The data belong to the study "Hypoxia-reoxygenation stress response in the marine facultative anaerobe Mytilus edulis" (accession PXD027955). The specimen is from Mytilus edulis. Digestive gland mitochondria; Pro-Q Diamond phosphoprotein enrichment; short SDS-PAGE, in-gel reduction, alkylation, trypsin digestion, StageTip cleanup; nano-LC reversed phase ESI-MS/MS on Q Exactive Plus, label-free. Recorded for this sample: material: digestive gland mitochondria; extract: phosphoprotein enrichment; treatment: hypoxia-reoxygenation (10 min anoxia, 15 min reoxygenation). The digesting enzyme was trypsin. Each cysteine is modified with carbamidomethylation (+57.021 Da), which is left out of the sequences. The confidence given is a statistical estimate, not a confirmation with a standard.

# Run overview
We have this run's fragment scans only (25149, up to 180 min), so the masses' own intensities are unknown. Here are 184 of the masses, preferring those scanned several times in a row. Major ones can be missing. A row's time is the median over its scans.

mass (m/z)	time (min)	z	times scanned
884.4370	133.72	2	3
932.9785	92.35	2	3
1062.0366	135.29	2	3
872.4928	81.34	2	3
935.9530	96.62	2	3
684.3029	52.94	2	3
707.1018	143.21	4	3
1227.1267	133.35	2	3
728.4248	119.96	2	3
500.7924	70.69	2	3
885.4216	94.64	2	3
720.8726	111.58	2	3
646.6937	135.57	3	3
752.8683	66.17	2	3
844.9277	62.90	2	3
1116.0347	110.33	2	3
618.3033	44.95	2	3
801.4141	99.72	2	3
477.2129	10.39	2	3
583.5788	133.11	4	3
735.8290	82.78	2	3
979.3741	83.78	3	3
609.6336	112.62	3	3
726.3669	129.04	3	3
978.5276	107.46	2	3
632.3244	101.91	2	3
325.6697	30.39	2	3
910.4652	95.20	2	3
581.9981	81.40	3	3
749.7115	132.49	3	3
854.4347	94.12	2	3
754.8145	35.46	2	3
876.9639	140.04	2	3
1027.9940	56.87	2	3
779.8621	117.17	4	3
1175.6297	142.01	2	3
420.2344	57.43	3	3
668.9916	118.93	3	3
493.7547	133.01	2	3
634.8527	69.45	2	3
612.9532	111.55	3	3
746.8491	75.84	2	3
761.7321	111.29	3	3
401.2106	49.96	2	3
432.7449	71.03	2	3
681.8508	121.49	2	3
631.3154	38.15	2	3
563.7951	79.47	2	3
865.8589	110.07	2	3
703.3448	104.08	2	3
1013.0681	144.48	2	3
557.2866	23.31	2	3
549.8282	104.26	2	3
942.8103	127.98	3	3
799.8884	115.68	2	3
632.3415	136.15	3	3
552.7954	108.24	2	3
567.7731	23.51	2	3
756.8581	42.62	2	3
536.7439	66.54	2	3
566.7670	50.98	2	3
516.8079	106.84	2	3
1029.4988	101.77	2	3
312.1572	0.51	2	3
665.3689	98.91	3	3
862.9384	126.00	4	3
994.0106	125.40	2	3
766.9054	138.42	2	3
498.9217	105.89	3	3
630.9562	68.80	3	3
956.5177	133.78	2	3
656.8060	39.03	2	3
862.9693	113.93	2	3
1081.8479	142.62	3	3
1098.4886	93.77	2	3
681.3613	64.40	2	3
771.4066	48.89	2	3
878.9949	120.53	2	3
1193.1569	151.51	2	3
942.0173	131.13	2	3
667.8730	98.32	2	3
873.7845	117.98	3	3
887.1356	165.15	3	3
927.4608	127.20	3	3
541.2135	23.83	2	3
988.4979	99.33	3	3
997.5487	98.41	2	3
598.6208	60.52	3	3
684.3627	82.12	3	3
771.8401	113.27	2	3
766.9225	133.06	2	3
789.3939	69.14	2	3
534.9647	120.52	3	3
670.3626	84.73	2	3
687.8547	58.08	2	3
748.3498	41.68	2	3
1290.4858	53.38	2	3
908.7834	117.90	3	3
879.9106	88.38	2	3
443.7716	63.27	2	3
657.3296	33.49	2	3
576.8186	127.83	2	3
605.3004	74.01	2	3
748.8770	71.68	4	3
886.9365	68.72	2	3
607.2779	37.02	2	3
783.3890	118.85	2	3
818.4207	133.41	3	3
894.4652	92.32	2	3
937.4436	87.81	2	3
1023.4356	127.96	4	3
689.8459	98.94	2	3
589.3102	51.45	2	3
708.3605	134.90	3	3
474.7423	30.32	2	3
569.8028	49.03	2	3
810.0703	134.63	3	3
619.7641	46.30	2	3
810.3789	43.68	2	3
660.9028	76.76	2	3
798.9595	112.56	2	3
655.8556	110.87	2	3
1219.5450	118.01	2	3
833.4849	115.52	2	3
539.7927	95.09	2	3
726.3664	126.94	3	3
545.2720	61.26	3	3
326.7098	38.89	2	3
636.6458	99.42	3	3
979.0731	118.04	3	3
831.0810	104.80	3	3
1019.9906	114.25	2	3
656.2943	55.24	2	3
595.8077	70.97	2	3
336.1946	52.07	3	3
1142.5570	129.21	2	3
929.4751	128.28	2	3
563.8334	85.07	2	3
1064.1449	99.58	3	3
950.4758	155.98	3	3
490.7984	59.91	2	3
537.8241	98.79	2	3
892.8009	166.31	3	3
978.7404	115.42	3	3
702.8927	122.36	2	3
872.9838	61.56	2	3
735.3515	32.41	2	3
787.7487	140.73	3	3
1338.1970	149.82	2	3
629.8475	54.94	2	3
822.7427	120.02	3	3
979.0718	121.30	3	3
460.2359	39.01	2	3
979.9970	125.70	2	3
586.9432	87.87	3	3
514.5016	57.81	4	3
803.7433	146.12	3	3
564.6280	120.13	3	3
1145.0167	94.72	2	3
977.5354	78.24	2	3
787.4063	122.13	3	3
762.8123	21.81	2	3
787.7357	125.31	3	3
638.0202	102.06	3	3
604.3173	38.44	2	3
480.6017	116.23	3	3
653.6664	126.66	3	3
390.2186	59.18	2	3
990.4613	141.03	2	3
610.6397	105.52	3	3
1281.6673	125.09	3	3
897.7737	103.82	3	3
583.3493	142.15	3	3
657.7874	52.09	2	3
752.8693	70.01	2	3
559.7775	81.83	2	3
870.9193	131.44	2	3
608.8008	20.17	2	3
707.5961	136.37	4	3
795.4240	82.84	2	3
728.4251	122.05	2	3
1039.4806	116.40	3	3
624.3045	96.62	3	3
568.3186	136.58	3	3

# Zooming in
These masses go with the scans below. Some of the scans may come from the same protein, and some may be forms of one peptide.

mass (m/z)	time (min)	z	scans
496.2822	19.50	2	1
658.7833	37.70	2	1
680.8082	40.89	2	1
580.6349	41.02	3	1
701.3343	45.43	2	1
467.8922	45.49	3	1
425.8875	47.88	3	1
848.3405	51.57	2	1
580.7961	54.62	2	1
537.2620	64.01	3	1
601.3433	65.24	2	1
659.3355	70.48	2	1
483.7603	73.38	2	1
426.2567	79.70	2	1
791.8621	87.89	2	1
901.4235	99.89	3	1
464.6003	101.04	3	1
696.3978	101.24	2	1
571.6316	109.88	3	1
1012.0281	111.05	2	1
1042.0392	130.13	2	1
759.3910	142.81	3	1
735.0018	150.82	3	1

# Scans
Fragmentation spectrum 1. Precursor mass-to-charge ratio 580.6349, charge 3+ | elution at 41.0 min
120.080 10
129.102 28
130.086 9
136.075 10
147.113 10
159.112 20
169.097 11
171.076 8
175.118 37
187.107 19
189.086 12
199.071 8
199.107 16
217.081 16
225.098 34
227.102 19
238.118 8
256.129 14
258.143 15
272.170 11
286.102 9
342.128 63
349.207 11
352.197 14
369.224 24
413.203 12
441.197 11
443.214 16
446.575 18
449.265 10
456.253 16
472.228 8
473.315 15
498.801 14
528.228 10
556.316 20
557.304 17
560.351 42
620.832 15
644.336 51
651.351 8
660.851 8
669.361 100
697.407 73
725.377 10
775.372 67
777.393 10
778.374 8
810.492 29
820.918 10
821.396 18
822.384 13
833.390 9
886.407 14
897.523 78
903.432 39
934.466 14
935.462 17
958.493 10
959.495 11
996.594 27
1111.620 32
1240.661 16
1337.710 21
Top hit: VSSEPEDVSIHSGLKR, 75%; else anything else, 25%
Marked peaks:
a2	159.112
b2-H2O	169.097
y1	175.118
b2	187.107
internal-SE-CO	189.086
internal-SE-H2O	199.071
internal-EP-CO	199.107
internal-SE	217.081
internal-HS	225.098
internal-EP	227.102
b3-H2O	256.129
internal-SGL	258.143
internal-PED	342.128
y6^2	349.207
internal-PEDV	441.197
y8^2	449.265
y4	473.315
y9^2	498.801
internal-PEDVS	528.228
y10^2	556.316
y5	560.351
y11^2	620.832
y12-NH3^2	660.851
y12^2	669.361
y6	697.407
y13-NH3^2	725.377
y14^2	777.393
y7	810.492
y15^2	820.918
y8	897.523
y9	996.594
y10	1111.620
y11	1240.661
y12	1337.710

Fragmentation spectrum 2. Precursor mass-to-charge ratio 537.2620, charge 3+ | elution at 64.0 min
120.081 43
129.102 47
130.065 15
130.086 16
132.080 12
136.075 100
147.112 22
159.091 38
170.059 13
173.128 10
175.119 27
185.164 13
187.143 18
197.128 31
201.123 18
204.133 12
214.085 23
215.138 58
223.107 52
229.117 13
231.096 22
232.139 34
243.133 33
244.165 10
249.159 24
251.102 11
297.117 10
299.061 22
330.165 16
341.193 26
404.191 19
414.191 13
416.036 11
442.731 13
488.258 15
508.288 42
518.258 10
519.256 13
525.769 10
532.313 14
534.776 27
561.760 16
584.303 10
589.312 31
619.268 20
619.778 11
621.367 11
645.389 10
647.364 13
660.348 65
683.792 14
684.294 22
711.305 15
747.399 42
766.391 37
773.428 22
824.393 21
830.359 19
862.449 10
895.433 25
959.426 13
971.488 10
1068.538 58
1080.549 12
Top hit: WSQQGSYLATFHGK, 99%
Marked peaks:
immonium F	120.081
y1-H2O	129.102
y1-NH3	130.086
immonium Y	136.075
y1	147.112
immonium W	159.091
y2	204.133
y3	341.193
y4	488.258
y5	589.312
y6	660.348
y7	773.428
y10	1080.549

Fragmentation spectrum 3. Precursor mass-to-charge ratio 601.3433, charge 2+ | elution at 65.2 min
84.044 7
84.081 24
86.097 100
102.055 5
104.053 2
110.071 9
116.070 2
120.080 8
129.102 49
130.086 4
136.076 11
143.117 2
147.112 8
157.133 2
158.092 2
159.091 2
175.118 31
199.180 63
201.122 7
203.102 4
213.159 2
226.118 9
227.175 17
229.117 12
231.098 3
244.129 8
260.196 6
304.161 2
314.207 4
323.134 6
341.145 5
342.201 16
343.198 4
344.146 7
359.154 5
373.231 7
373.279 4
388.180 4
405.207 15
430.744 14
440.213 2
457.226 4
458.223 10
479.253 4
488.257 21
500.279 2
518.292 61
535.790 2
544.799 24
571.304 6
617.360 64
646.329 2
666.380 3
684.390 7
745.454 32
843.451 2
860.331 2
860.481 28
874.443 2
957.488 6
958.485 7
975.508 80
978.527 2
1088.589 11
Top hit: LLDDKVLTER, 99%
Marked peaks:
immonium E-H2O	84.044
immonium K-NH3	84.081
immonium L/I	86.097
immonium E	102.055
y1-NH3	158.092
y1	175.118
a2	199.180
internal-LD-CO	201.122
internal-TE-CO	203.102
internal-VL	213.159
b2	227.175
internal-LD	229.117
internal-TE	231.098
internal-DK	244.129
y2	304.161
a3	314.207
b3	342.201
internal-DKV	343.198
internal-LDD	344.146
internal-DDK	359.154
y6^2	373.231
y3-NH3	388.180
y3	405.207
y7^2	430.744
b4	457.226
internal-DDKV	458.223
y8-H2O^2	479.253
y8^2	488.257
y4-H2O	500.279
y4	518.292
y9-H2O^2	535.790
y9^2	544.799
y5	617.360
b6-H2O	666.380
b6	684.390
y6	745.454
y7-NH3	843.451
y7	860.481
y8-H2O	957.488
y8-NH3	958.485
y8	975.508
y9	1088.589

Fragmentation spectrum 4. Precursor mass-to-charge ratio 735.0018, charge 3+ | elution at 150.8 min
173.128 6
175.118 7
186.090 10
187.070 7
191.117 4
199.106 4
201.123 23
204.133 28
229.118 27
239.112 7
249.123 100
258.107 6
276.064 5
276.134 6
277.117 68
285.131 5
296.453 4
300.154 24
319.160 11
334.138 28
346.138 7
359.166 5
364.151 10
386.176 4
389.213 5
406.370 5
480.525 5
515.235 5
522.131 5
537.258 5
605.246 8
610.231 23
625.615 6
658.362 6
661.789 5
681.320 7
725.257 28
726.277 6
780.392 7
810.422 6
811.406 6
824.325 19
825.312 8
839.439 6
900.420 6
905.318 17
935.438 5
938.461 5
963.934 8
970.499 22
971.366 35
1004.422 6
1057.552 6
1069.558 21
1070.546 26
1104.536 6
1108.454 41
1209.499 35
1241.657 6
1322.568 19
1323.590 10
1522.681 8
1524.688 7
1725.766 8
Top hit: FEGAFESLLTHFVDCMDGK, 99%
Marked peaks:
internal-SL-CO	173.128
internal-EG	187.070
internal-SL	201.123
y2	204.133
internal-TH	239.112
a2	249.123
internal-EGA	258.107
internal-DC	276.064
internal-GAF	276.134
b2	277.117
internal-HF	285.131
y3	319.160
b3	334.138
internal-FES-H2O	346.138
internal-FES	364.151
internal-DCMD	522.131
y10^2	605.246
y5	610.231
y11^2	661.789
b12-H2O^2	681.320
y6	725.257
y7	824.325
y17^2	963.934
y9	1108.454
y10	1209.499
y11	1322.568
y13	1522.681

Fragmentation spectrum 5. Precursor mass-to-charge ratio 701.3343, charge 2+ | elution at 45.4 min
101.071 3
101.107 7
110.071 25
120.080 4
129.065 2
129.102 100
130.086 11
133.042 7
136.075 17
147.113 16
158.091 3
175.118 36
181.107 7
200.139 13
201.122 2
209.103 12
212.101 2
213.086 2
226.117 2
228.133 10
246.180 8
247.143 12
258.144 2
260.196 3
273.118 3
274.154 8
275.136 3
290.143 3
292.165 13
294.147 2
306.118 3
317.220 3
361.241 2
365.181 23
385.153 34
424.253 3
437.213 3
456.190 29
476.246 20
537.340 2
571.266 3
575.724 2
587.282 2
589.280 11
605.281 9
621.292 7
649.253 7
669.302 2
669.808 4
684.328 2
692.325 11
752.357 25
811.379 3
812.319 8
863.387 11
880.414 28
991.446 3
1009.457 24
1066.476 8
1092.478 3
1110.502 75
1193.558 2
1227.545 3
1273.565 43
Top hit: KYTEQFESVDR, 99%
Marked peaks:
immonium Q	101.071
a1	101.107
immonium F	120.080
immonium Y	136.075
y1-NH3	158.091
y1	175.118
y2-NH3	273.118
b2-H2O	274.154
b2-NH3	275.136
y2	290.143
b2	292.165
y5-H2O^2	294.147
y4	476.246
y5-H2O	587.282
y5	605.281
p-H2O^2	692.325
y6	752.357
y7-NH3	863.387
y7	880.414
y8-H2O	991.446
y8	1009.457
y9-H2O	1092.478
y9	1110.502
b10	1227.545
y10	1273.565

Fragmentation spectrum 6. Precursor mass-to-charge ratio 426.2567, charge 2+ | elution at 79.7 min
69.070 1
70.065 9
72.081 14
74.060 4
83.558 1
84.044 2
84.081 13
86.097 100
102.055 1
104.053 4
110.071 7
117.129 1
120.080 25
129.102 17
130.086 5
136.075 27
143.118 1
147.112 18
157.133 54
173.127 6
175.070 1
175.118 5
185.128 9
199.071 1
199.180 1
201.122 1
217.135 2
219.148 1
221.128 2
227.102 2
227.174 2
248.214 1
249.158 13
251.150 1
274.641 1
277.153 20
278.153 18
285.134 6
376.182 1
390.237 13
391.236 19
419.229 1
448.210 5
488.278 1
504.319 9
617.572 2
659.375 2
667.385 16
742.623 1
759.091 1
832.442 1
Top hit: ALYILMK, 98%
Marked peaks:
immonium K-NH3	84.081
immonium L/I	86.097
immonium M	104.053
y1-H2O	129.102
y1-NH3	130.086
immonium Y	136.075
y1	147.112
a2	157.133
b2	185.128
internal-IL-CO	199.180
internal-IL	227.174
internal-LY-CO	249.158
internal-LY	277.153
y2	278.153
internal-LYI	390.237
y3	391.236
y4	504.319
y5	667.385

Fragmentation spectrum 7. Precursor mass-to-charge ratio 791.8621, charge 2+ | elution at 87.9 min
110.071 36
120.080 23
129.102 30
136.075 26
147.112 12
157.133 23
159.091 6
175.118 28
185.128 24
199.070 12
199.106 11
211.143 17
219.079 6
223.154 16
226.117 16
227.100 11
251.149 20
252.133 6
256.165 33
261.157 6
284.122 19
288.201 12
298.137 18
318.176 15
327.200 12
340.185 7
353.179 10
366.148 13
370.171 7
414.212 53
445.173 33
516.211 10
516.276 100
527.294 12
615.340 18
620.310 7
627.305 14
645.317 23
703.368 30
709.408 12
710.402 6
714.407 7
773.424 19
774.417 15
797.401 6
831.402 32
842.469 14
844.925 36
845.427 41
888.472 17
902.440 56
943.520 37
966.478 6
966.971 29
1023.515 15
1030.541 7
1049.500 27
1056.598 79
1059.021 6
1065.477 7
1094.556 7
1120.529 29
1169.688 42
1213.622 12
Top hit: ESVM[Oxidation]AFAWEPTGNK, 99%
Marked peaks:
immonium F	120.080
y1-H2O	129.102
y1	147.112
immonium W	159.091
b2-H2O	199.070
y2	261.157
b3-H2O	298.137
y3	318.176
internal-M[Oxidation]AF	366.148
internal-PTGN	370.171
b4-H2O	445.173
b5-H2O	516.211
y5	516.276
y6-H2O	627.305
y6	645.317
y7	831.402
y8	902.440
y9	1049.500
y10	1120.529

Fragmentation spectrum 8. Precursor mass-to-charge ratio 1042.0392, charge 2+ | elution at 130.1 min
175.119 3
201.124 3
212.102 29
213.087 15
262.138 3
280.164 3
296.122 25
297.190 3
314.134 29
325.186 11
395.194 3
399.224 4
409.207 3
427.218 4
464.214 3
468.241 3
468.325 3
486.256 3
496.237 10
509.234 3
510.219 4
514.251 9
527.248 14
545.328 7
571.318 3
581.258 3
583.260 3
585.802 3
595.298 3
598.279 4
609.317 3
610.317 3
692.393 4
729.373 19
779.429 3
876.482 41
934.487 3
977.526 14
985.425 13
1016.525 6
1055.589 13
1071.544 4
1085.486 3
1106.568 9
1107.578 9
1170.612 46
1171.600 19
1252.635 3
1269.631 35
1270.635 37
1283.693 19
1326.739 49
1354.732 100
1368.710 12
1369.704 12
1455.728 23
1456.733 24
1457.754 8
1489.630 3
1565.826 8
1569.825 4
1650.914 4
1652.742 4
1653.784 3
Top hit: ISPDTLSVYETPSFGLLDK isolated at M+1, 99%
Marked peaks:
b2	201.124
y2	262.138
b3-H2O	280.164
internal-PDT-H2O	296.122
internal-PDT	314.134
b4-H2O	395.194
internal-GLLD	399.224
internal-PDTL	427.218
a5	486.256
b5-H2O	496.237
b5	514.251
y5	545.328
b6-H2O	609.317
b6-H2O+i	610.317
y6	692.393
y7	779.429
y8	876.482
y9	977.526
y10	1106.568
y10+i	1107.578
y11	1269.631
y11+i	1270.635
y12	1368.710
y12+i	1369.704
y13	1455.728
y13+i	1456.733

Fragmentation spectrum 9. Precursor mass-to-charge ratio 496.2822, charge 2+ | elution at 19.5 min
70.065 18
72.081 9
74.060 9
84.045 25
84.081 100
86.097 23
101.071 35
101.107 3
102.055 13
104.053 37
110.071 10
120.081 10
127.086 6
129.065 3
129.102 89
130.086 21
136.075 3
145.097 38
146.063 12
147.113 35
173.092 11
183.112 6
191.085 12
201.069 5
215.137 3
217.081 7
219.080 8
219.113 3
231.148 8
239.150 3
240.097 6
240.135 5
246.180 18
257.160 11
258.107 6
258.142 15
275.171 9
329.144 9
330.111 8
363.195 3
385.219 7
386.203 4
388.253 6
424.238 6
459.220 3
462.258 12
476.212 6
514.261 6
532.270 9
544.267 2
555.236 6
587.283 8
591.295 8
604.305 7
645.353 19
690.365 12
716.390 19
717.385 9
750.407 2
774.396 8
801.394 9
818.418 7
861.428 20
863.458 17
Top hit: KFAEQIQK, 99%
Marked peaks:
immonium E-H2O	84.045
immonium K-NH3	84.081
immonium L/I	86.097
immonium Q	101.071
a1	101.107
immonium E	102.055
immonium F	120.081
y1-H2O	129.102
y1-NH3	130.086
y1	147.113
y2-H2O	257.160
y2-NH3	258.142
y2	275.171
internal-AEQ	329.144
y3	388.253
b4-NH3	459.220
internal-FAEQ	476.212
b5-NH3	587.283
b5	604.305
y5	645.353
y6	716.390
b6	717.385
y7	863.458

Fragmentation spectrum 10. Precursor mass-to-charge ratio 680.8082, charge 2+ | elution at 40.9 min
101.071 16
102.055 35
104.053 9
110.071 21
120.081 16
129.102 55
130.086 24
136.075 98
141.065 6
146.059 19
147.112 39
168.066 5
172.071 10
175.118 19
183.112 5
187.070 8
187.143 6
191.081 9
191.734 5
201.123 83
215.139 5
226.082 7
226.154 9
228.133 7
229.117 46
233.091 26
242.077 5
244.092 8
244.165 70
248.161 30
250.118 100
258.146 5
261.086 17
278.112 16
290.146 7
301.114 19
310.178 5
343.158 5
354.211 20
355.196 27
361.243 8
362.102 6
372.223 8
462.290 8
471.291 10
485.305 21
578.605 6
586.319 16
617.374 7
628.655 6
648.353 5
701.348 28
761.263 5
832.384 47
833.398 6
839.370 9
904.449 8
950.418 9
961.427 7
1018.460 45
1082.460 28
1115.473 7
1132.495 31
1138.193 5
Top hit: VENGEMDDVQPK, 99%
Marked peaks:
immonium Q	101.071
immonium E	102.055
immonium M	104.053
y1-H2O	129.102
y1-NH3	130.086
y1	147.112
a2	201.123
y2-H2O	226.154
b2	229.117
y2	244.165
internal-ENG	301.114
b3	343.158
y3-H2O	354.211
y3-NH3	355.196
internal-MDD	362.102
y3	372.223
y4	471.291
y5	586.319
y6	701.348
y7	832.384
y8	961.427
y10-NH3	1115.473
y10	1132.495

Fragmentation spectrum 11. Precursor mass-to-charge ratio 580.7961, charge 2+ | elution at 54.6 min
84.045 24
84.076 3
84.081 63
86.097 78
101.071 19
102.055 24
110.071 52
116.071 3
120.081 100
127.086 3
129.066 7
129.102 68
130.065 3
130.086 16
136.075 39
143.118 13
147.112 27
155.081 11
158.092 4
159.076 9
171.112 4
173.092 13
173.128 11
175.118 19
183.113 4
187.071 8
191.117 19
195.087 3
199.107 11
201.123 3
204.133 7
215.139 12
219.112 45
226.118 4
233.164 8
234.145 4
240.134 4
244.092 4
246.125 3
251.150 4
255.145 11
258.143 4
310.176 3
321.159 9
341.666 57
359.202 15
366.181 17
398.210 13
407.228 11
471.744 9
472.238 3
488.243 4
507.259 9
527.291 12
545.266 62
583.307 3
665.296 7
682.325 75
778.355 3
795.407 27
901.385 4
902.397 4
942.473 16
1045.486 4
Top hit: FAFIHGESPR, 99%
Marked peaks:
immonium E-H2O	84.045
immonium L/I	86.097
immonium E	102.055
immonium H	110.071
immonium F	120.081
y1-NH3	158.092
internal-GE-CO	159.076
y1	175.118
internal-GE	187.071
a2	191.117
internal-HG	195.087
b2	219.112
internal-IH	251.150
y2-NH3	255.145
y6^2	341.666
y3	359.202
b3	366.181
y7^2	398.210
y8^2	471.744
y4	488.243
y9^2	507.259
y5	545.266
y6-NH3	665.296
y6	682.325
y7	795.407
y8	942.473

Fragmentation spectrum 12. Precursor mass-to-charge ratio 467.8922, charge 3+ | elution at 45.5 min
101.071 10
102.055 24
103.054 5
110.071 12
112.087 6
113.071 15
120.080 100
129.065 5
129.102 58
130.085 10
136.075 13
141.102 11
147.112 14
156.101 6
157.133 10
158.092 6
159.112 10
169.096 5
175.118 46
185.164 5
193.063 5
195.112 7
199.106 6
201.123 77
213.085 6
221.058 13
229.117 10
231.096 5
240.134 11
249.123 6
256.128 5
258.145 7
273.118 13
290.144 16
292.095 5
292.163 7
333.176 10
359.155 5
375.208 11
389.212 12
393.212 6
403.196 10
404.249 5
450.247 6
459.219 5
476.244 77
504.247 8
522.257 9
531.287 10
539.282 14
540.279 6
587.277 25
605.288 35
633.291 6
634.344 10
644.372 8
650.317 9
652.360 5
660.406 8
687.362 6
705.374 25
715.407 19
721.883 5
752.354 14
The same neutral mass as scan 5, at another charge and at about the same time. The peaks in common include scan 5's b2, y1, y2, y4, y5 and y6.
Top hit: KYTEQFESVDR, 99%
Marked peaks:
immonium Q	101.071
immonium E	102.055
immonium R-NH3	112.087
immonium F	120.080
immonium Y	136.075
y1-NH3	158.092
y1	175.118
y3^2	195.112
internal-TE-H2O	213.085
internal-TE	231.096
y2-NH3	273.118
y2	290.144
b2	292.163
internal-TEQ	359.155
y3	389.212
b3	393.212
y4-NH3	459.219
y4	476.244
b4-H2O	504.247
b4	522.257
y5-H2O	587.277
y5	605.288
b5-NH3	633.291
b5	650.317
y6	752.354

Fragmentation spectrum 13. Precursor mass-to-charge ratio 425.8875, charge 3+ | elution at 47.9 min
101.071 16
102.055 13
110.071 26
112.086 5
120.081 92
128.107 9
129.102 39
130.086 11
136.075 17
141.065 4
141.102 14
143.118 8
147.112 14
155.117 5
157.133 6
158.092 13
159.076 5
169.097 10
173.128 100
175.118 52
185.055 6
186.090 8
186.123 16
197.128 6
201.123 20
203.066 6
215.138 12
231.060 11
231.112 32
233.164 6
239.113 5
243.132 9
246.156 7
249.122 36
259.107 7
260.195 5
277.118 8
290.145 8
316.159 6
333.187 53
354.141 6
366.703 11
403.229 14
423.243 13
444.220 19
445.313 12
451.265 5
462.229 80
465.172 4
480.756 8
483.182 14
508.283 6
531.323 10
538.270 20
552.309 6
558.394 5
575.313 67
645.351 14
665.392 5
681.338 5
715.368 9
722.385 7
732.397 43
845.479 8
Top hit: TVDDLSNKIDR, 99%
Marked peaks:
immonium R-NH3	112.086
y1-NH3	158.092
a2	173.128
y1	175.118
b2	201.123
y2	290.145
y6^2	366.703
y3	403.229
y7^2	423.243
y8^2	480.756
y4	531.323
y9^2	538.270
y6-NH3	715.368
y6	732.397
y7	845.479

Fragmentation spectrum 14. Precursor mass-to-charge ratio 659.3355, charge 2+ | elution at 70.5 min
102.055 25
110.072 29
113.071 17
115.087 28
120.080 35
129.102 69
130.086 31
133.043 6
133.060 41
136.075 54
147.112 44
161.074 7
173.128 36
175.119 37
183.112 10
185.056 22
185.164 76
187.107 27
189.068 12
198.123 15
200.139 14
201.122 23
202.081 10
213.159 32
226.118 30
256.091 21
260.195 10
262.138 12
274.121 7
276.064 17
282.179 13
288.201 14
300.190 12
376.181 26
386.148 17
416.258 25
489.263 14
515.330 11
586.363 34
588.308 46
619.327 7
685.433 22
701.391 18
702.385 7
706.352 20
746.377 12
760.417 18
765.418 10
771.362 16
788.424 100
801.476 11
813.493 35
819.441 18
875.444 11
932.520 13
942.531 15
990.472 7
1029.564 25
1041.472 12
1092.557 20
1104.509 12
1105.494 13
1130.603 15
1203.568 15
Top hit: PQCLLSTEELK, 99%
Marked peaks:
immonium E	102.055
y1-H2O	129.102
y1-NH3	130.086
immonium C(cam)	133.043
y1	147.112
a2	198.123
b2	226.118
y2	260.195
b3	386.148
y5	619.327
y6	706.352
y7	819.441
y8	932.520
y9	1092.557

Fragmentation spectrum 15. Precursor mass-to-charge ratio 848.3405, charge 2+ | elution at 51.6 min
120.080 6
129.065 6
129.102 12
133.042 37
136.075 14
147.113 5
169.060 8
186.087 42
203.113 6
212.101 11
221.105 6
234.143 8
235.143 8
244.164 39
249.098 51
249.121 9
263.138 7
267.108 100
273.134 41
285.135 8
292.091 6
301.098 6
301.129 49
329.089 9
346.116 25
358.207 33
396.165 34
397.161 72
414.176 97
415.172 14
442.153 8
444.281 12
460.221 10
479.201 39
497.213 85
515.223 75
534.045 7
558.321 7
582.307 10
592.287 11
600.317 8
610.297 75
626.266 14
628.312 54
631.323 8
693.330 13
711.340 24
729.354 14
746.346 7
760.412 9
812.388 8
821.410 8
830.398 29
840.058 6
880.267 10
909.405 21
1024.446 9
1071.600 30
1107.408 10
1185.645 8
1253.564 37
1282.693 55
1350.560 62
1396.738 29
Top hit: GQCPDNDYDCINPK, 99%
Marked peaks:
y1-H2O	129.102
immonium C(cam)	133.042
immonium Y	136.075
y1	147.113
b2-NH3	169.060
b2	186.087
y2	244.164
b3-NH3	329.089
b3	346.116
y3	358.207
y5	631.323
y6	746.346
y7	909.405
y8	1024.446
y11	1350.560

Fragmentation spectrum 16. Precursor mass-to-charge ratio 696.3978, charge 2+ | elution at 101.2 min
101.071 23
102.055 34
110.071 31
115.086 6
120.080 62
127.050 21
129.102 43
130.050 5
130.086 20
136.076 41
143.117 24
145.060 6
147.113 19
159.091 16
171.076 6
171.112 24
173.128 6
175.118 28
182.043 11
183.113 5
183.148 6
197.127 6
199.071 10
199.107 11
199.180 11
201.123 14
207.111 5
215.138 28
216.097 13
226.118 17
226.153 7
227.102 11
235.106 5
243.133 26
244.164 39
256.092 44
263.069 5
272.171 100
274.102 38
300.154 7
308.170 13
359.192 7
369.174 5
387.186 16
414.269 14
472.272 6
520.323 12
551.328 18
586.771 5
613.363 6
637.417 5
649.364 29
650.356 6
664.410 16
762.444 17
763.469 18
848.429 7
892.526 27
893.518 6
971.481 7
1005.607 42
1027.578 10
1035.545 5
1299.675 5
Top hit: GSEILEVLHGLPK, 99%
Marked peaks:
immonium E	102.055
immonium H	110.071
b2-H2O	127.050
y1-H2O	129.102
y1-NH3	130.086
b2	145.060
y1	147.113
y2-H2O	226.153
y2	244.164
b3-H2O	256.092
b3	274.102
internal-LHG	308.170
a4	359.192
b4-H2O	369.174
b4	387.186
y4	414.269
y5	551.328
y6	664.410
y7	763.469
y8	892.526
y9	1005.607
b10	1035.545

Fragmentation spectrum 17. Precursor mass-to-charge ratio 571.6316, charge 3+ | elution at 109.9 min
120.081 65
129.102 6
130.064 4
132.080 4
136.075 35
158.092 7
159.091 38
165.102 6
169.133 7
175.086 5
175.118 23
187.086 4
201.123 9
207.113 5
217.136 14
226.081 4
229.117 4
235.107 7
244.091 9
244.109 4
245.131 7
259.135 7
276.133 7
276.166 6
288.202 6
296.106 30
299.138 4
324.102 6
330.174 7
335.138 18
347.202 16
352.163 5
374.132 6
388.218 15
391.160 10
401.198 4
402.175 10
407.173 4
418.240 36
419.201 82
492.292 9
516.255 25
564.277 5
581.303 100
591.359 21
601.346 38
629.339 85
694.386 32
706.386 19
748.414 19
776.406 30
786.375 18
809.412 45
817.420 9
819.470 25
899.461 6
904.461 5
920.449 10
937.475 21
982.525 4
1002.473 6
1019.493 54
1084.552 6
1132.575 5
Top hit: RFDPLFQDIYAATR, 99%
Marked peaks:
immonium F	120.081
immonium Y	136.075
y1-NH3	158.092
y3-H2O^2	165.102
y1	175.118
internal-DI-CO	201.123
internal-YA-CO	207.113
internal-DI	229.117
internal-YA	235.107
internal-QD	244.091
internal-FQ	276.133
y2	276.166
y3-NH3	330.174
y3	347.202
internal-FQD	391.160
b3-NH3	402.175
y4	418.240
b3	419.201
b4	516.255
y5-NH3	564.277
y5	581.303
a5	601.346
b5	629.339
y6	694.386
a6	748.414
b6	776.406
y7	809.412
b7	904.461
y8-NH3	920.449
y8	937.475
b8-NH3	1002.473
b8	1019.493
b9	1132.575
Looks chimeric with: CYLDVGLFR (2+, m/z 571.79): b2 324.102, y4 492.292, y5 591.359, y6 706.386, y7 819.470

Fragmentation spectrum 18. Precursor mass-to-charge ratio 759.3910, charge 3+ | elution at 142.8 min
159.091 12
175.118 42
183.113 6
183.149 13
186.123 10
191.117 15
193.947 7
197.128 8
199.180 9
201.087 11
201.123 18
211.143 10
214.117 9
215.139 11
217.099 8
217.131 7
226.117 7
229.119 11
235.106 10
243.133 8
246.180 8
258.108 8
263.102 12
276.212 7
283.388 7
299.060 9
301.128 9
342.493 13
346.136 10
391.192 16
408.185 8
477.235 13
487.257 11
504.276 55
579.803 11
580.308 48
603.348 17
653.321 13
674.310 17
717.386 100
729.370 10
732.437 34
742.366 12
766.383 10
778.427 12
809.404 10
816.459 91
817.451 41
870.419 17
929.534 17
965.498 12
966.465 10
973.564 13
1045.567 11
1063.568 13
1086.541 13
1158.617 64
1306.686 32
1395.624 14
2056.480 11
Top hit: AAEDKINQTFNDLVNVISER, 99%
Marked peaks:
y1	175.118
internal-IS-H2O	183.113
internal-VN-CO	186.123
internal-AE	201.087
internal-IS	201.123
internal-VN	214.117
internal-DL	229.119
y3	391.192
b9-H2O^2	477.235
y4-NH3	487.257
y4	504.276
y10^2	579.803
y5	603.348
b12^2	674.310
y6	717.386
b7	742.366
y7	816.459
b8	870.419
y8	929.534
y10	1158.617

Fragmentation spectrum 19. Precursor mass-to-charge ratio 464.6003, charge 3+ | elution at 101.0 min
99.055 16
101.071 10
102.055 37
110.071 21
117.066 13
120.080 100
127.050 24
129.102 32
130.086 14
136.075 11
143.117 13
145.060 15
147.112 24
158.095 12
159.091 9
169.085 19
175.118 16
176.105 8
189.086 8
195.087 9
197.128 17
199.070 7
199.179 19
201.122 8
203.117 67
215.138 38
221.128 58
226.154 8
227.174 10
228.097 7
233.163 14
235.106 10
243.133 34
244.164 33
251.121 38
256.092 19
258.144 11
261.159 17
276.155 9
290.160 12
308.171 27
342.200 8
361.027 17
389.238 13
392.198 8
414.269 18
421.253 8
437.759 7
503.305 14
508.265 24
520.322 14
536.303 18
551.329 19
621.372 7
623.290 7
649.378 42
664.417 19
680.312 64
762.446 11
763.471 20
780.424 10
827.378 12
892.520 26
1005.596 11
Same neutral mass as scan 16, in a different charge state and at about the same time. Shared peaks include scan 16's y1, y2, y4, y5, y6, y7, y8 and y9.
Top hit: GSEILEVLHGLPK, 99%
Marked peaks:
immonium E	102.055
immonium H	110.071
a2	117.066
b2-H2O	127.050
y1-H2O	129.102
y1-NH3	130.086
b2	145.060
y1	147.112
y2-H2O	226.154
y2	244.164
b3-H2O	256.092
internal-LHG	308.171
internal-LEV	342.200
y4	414.269
internal-LHGL	421.253
y8-H2O^2	437.759
y9^2	503.305
y5	551.329
y6	664.417
y7	763.471
y8	892.520
y9	1005.596
Looks chimeric with: FMLFIEK (2+, m/z 464.25): y2 276.155, y3 389.238, b3 392.198, y4 536.303, y6 780.424

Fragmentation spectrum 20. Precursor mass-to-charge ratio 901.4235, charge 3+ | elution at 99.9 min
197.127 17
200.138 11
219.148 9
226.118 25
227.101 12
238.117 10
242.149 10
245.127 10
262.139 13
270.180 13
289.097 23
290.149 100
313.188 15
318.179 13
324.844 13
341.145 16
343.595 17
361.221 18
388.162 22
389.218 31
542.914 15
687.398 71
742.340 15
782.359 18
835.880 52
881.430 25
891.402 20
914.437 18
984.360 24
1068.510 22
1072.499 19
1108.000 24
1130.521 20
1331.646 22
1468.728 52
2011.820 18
Top hit: AAFVVALDDEPQDFDEHDPSKLDK isolated at M+1, 60%; else anything else, 40%
Marked peaks:
y2	262.139
internal-VVA	270.180
b3	290.149
internal-PSK	313.188
internal-AFV	318.179
internal-PQD	341.145
a4	361.221
b4	389.218
y6	687.398
y14^2	835.880
y15-H2O^2	891.402
y17-H2O	2011.820

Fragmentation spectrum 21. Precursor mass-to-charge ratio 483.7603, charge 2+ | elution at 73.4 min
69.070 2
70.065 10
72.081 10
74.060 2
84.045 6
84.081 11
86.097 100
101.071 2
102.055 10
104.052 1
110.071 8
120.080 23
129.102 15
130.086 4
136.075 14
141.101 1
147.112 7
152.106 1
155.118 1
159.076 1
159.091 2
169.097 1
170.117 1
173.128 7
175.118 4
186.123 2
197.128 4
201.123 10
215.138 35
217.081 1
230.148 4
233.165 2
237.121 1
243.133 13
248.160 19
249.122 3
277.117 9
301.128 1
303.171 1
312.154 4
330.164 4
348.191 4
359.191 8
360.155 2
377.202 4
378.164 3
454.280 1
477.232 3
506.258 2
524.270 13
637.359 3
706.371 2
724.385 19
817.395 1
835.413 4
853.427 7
Top hit: LESIFETK, 99%
Marked peaks:
immonium T	74.060
immonium E-H2O	84.045
immonium K-NH3	84.081
immonium L/I	86.097
immonium E	102.055
immonium F	120.080
y1-H2O	129.102
y1-NH3	130.086
y1	147.112
internal-SI-CO	173.128
internal-SI	201.123
a2	215.138
internal-ES	217.081
y2-H2O	230.148
b2	243.133
y2	248.160
internal-FE-CO	249.122
internal-FE	277.117
b3-H2O	312.154
b3	330.164
internal-SIF	348.191
y3-H2O	359.191
internal-FET-H2O	360.155
y3	377.202
internal-FET	378.164
internal-ESIF	477.232
y4-H2O	506.258
y4	524.270
y5	637.359
y6-H2O	706.371
y6	724.385
y7-H2O	835.413
y7	853.427

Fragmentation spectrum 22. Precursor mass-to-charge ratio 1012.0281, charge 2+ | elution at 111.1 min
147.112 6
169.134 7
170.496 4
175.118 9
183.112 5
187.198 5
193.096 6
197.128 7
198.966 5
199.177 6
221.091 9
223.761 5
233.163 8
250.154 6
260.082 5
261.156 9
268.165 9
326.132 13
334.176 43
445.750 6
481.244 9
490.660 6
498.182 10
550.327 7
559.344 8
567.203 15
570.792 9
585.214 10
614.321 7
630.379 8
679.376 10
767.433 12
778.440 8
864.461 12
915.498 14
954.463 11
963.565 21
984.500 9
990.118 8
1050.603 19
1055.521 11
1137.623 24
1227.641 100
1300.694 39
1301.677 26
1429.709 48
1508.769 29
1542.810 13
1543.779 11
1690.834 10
Top hit: GYIFIEYSSPVHALEAVK, 99%
Marked peaks:
y1	147.112
a2	193.096
b2	221.091
b3	334.176
b4	481.244
y5	559.344
y6	630.379
y7	767.433
y9	963.565
y10	1050.603
y11	1137.623
y12	1300.694
y13	1429.709
y14	1542.810

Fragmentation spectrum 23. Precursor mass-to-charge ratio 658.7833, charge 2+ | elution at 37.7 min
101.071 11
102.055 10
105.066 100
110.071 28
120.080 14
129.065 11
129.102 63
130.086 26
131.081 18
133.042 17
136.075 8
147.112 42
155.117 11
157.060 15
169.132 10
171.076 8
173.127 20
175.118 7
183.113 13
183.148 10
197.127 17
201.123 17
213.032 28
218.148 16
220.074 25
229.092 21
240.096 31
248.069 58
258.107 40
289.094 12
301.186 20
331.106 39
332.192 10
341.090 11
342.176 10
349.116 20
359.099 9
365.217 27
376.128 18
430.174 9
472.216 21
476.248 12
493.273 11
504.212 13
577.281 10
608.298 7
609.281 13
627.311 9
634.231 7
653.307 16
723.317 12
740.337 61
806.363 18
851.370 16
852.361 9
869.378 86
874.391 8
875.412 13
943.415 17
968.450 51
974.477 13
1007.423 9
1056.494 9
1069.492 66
Top hit: SCTVESCQFAK, 99%
Marked peaks:
immonium Q	101.071
immonium E	102.055
immonium F	120.080
y1-H2O	129.102
y1-NH3	130.086
immonium C(cam)	133.042
y1	147.112
y2-NH3	201.123
y2	218.148
a2	220.074
b2	248.069
internal-CQ	289.094
b3-H2O	331.106
b3	349.116
y3	365.217
internal-SCQ	376.128
b4-H2O	430.174
y4-NH3	476.248
y4	493.273
y5	653.307
y6-NH3	723.317
y6	740.337
y7-H2O	851.370
y7	869.378
y8	968.450
y9	1069.492

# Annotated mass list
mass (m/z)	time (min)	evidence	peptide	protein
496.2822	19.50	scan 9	KFAEQIQK	carnitine O-palmitoyltransferase (A0A8S3RGG0)
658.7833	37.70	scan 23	SCTVESCQFAK	carnitine O-palmitoyltransferase (A0A8S3RGG0)
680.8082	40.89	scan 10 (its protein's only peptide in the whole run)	VENGEMDDVQPK	PAFAH1B2_3 (A0A8S3TJJ9) (rests on one peptide)
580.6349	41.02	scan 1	VSSEPEDVSIHSGLKR (uncertain)	-
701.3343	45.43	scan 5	KYTEQFESVDR	Eukaryotic translation initiation factor 3 subunit B (A0A8S3RQG0)
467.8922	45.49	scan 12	KYTEQFESVDR	Eukaryotic translation initiation factor 3 subunit B (A0A8S3RQG0)
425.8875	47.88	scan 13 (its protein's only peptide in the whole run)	TVDDLSNKIDR	Uncharacterized protein (A0A8S3TVE5) (rests on one peptide)
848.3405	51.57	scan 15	GQCPDNDYDCINPK	Nicotinic receptor-associated protein 1,Protein BONZAI 1,Copine-E,Copine-5,Protein BONZAI 2,Copine-8,Copine-1,Copine-2,Copine-A,Copine-4,Copine-B,Cop ine-9,Copine-7,Copine-6,Copine-3 (A0A8S3QL98)
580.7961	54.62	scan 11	FAFIHGESPR	Eukaryotic translation initiation factor 3 subunit B (A0A8S3RQG0)
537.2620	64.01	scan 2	WSQQGSYLATFHGK	Eukaryotic translation initiation factor 3 subunit B (A0A8S3RQG0)
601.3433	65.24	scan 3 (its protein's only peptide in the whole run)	LLDDKVLTER	Uncharacterized protein (A0A8S3QBP9) (rests on one peptide)
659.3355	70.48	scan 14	PQCLLSTEELK	Eukaryotic translation initiation factor 3 subunit B (A0A8S3RQG0)
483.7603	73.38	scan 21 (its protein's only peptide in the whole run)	LESIFETK	Uncharacterized protein (A0A8S3TFD8) (rests on one peptide)
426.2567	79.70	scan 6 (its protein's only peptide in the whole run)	ALYILMK	Direct IAP-binding protein with low pI (A0A8S3S2K6) (rests on one peptide)
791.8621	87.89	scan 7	ESVM[Oxidation]AFAWEPTGNK	Eukaryotic translation initiation factor 3 subunit B (A0A8S3RQG0)
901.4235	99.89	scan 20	AAFVVALDDEPQDFDEHDPSKLDK isolated at M+1 (uncertain)	carnitine O-palmitoyltransferase (A0A8S3RGG0), if the peptide is right
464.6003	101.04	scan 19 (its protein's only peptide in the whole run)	GSEILEVLHGLPK	26S proteasome non-ATPase regulatory subunit 6 (A0A8S3QT66) (rests on one peptide)
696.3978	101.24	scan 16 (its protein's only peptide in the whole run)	GSEILEVLHGLPK	26S proteasome non-ATPase regulatory subunit 6 (A0A8S3QT66) (rests on one peptide)
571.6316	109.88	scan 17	RFDPLFQDIYAATR	IolG (A0A8S3SU72)
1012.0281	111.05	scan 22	GYIFIEYSSPVHALEAVK	Eukaryotic translation initiation factor 3 subunit B (A0A8S3RQG0)
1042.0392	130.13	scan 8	ISPDTLSVYETPSFGLLDK isolated at M+1	Eukaryotic translation initiation factor 3 subunit B (A0A8S3RQG0)
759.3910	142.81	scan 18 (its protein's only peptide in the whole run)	AAEDKINQTFNDLVNVISER	TRIM2_3 (A0A8S3RH14) (rests on one peptide)
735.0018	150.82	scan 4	FEGAFESLLTHFVDCMDGK	IolG (A0A8S3SU72)

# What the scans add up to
- Scans 2, 5, 7, 8, 11, 12, 14 and 22: 7 peptides of Eukaryotic translation initiation factor 3 subunit B (MEDL_25390, A0A8S3RQG0). These scans cover residues 111-128, 222-235, 321-339, 453-476, 597-607 and 615-625 of its 699 residues.
- Scans 4 and 17: 2 peptides of IolG (MEDL_37342, A0A8S3SU72). These scans cover residues 171-184 and 331-349 of its 381 residues.
- Scans 9 and 23: 2 peptides of carnitine O-palmitoyltransferase (MEDL_21585, A0A8S3RGG0). These scans cover residues 565-575 and 707-714 of its 728 residues. Scan 20 may belong here too.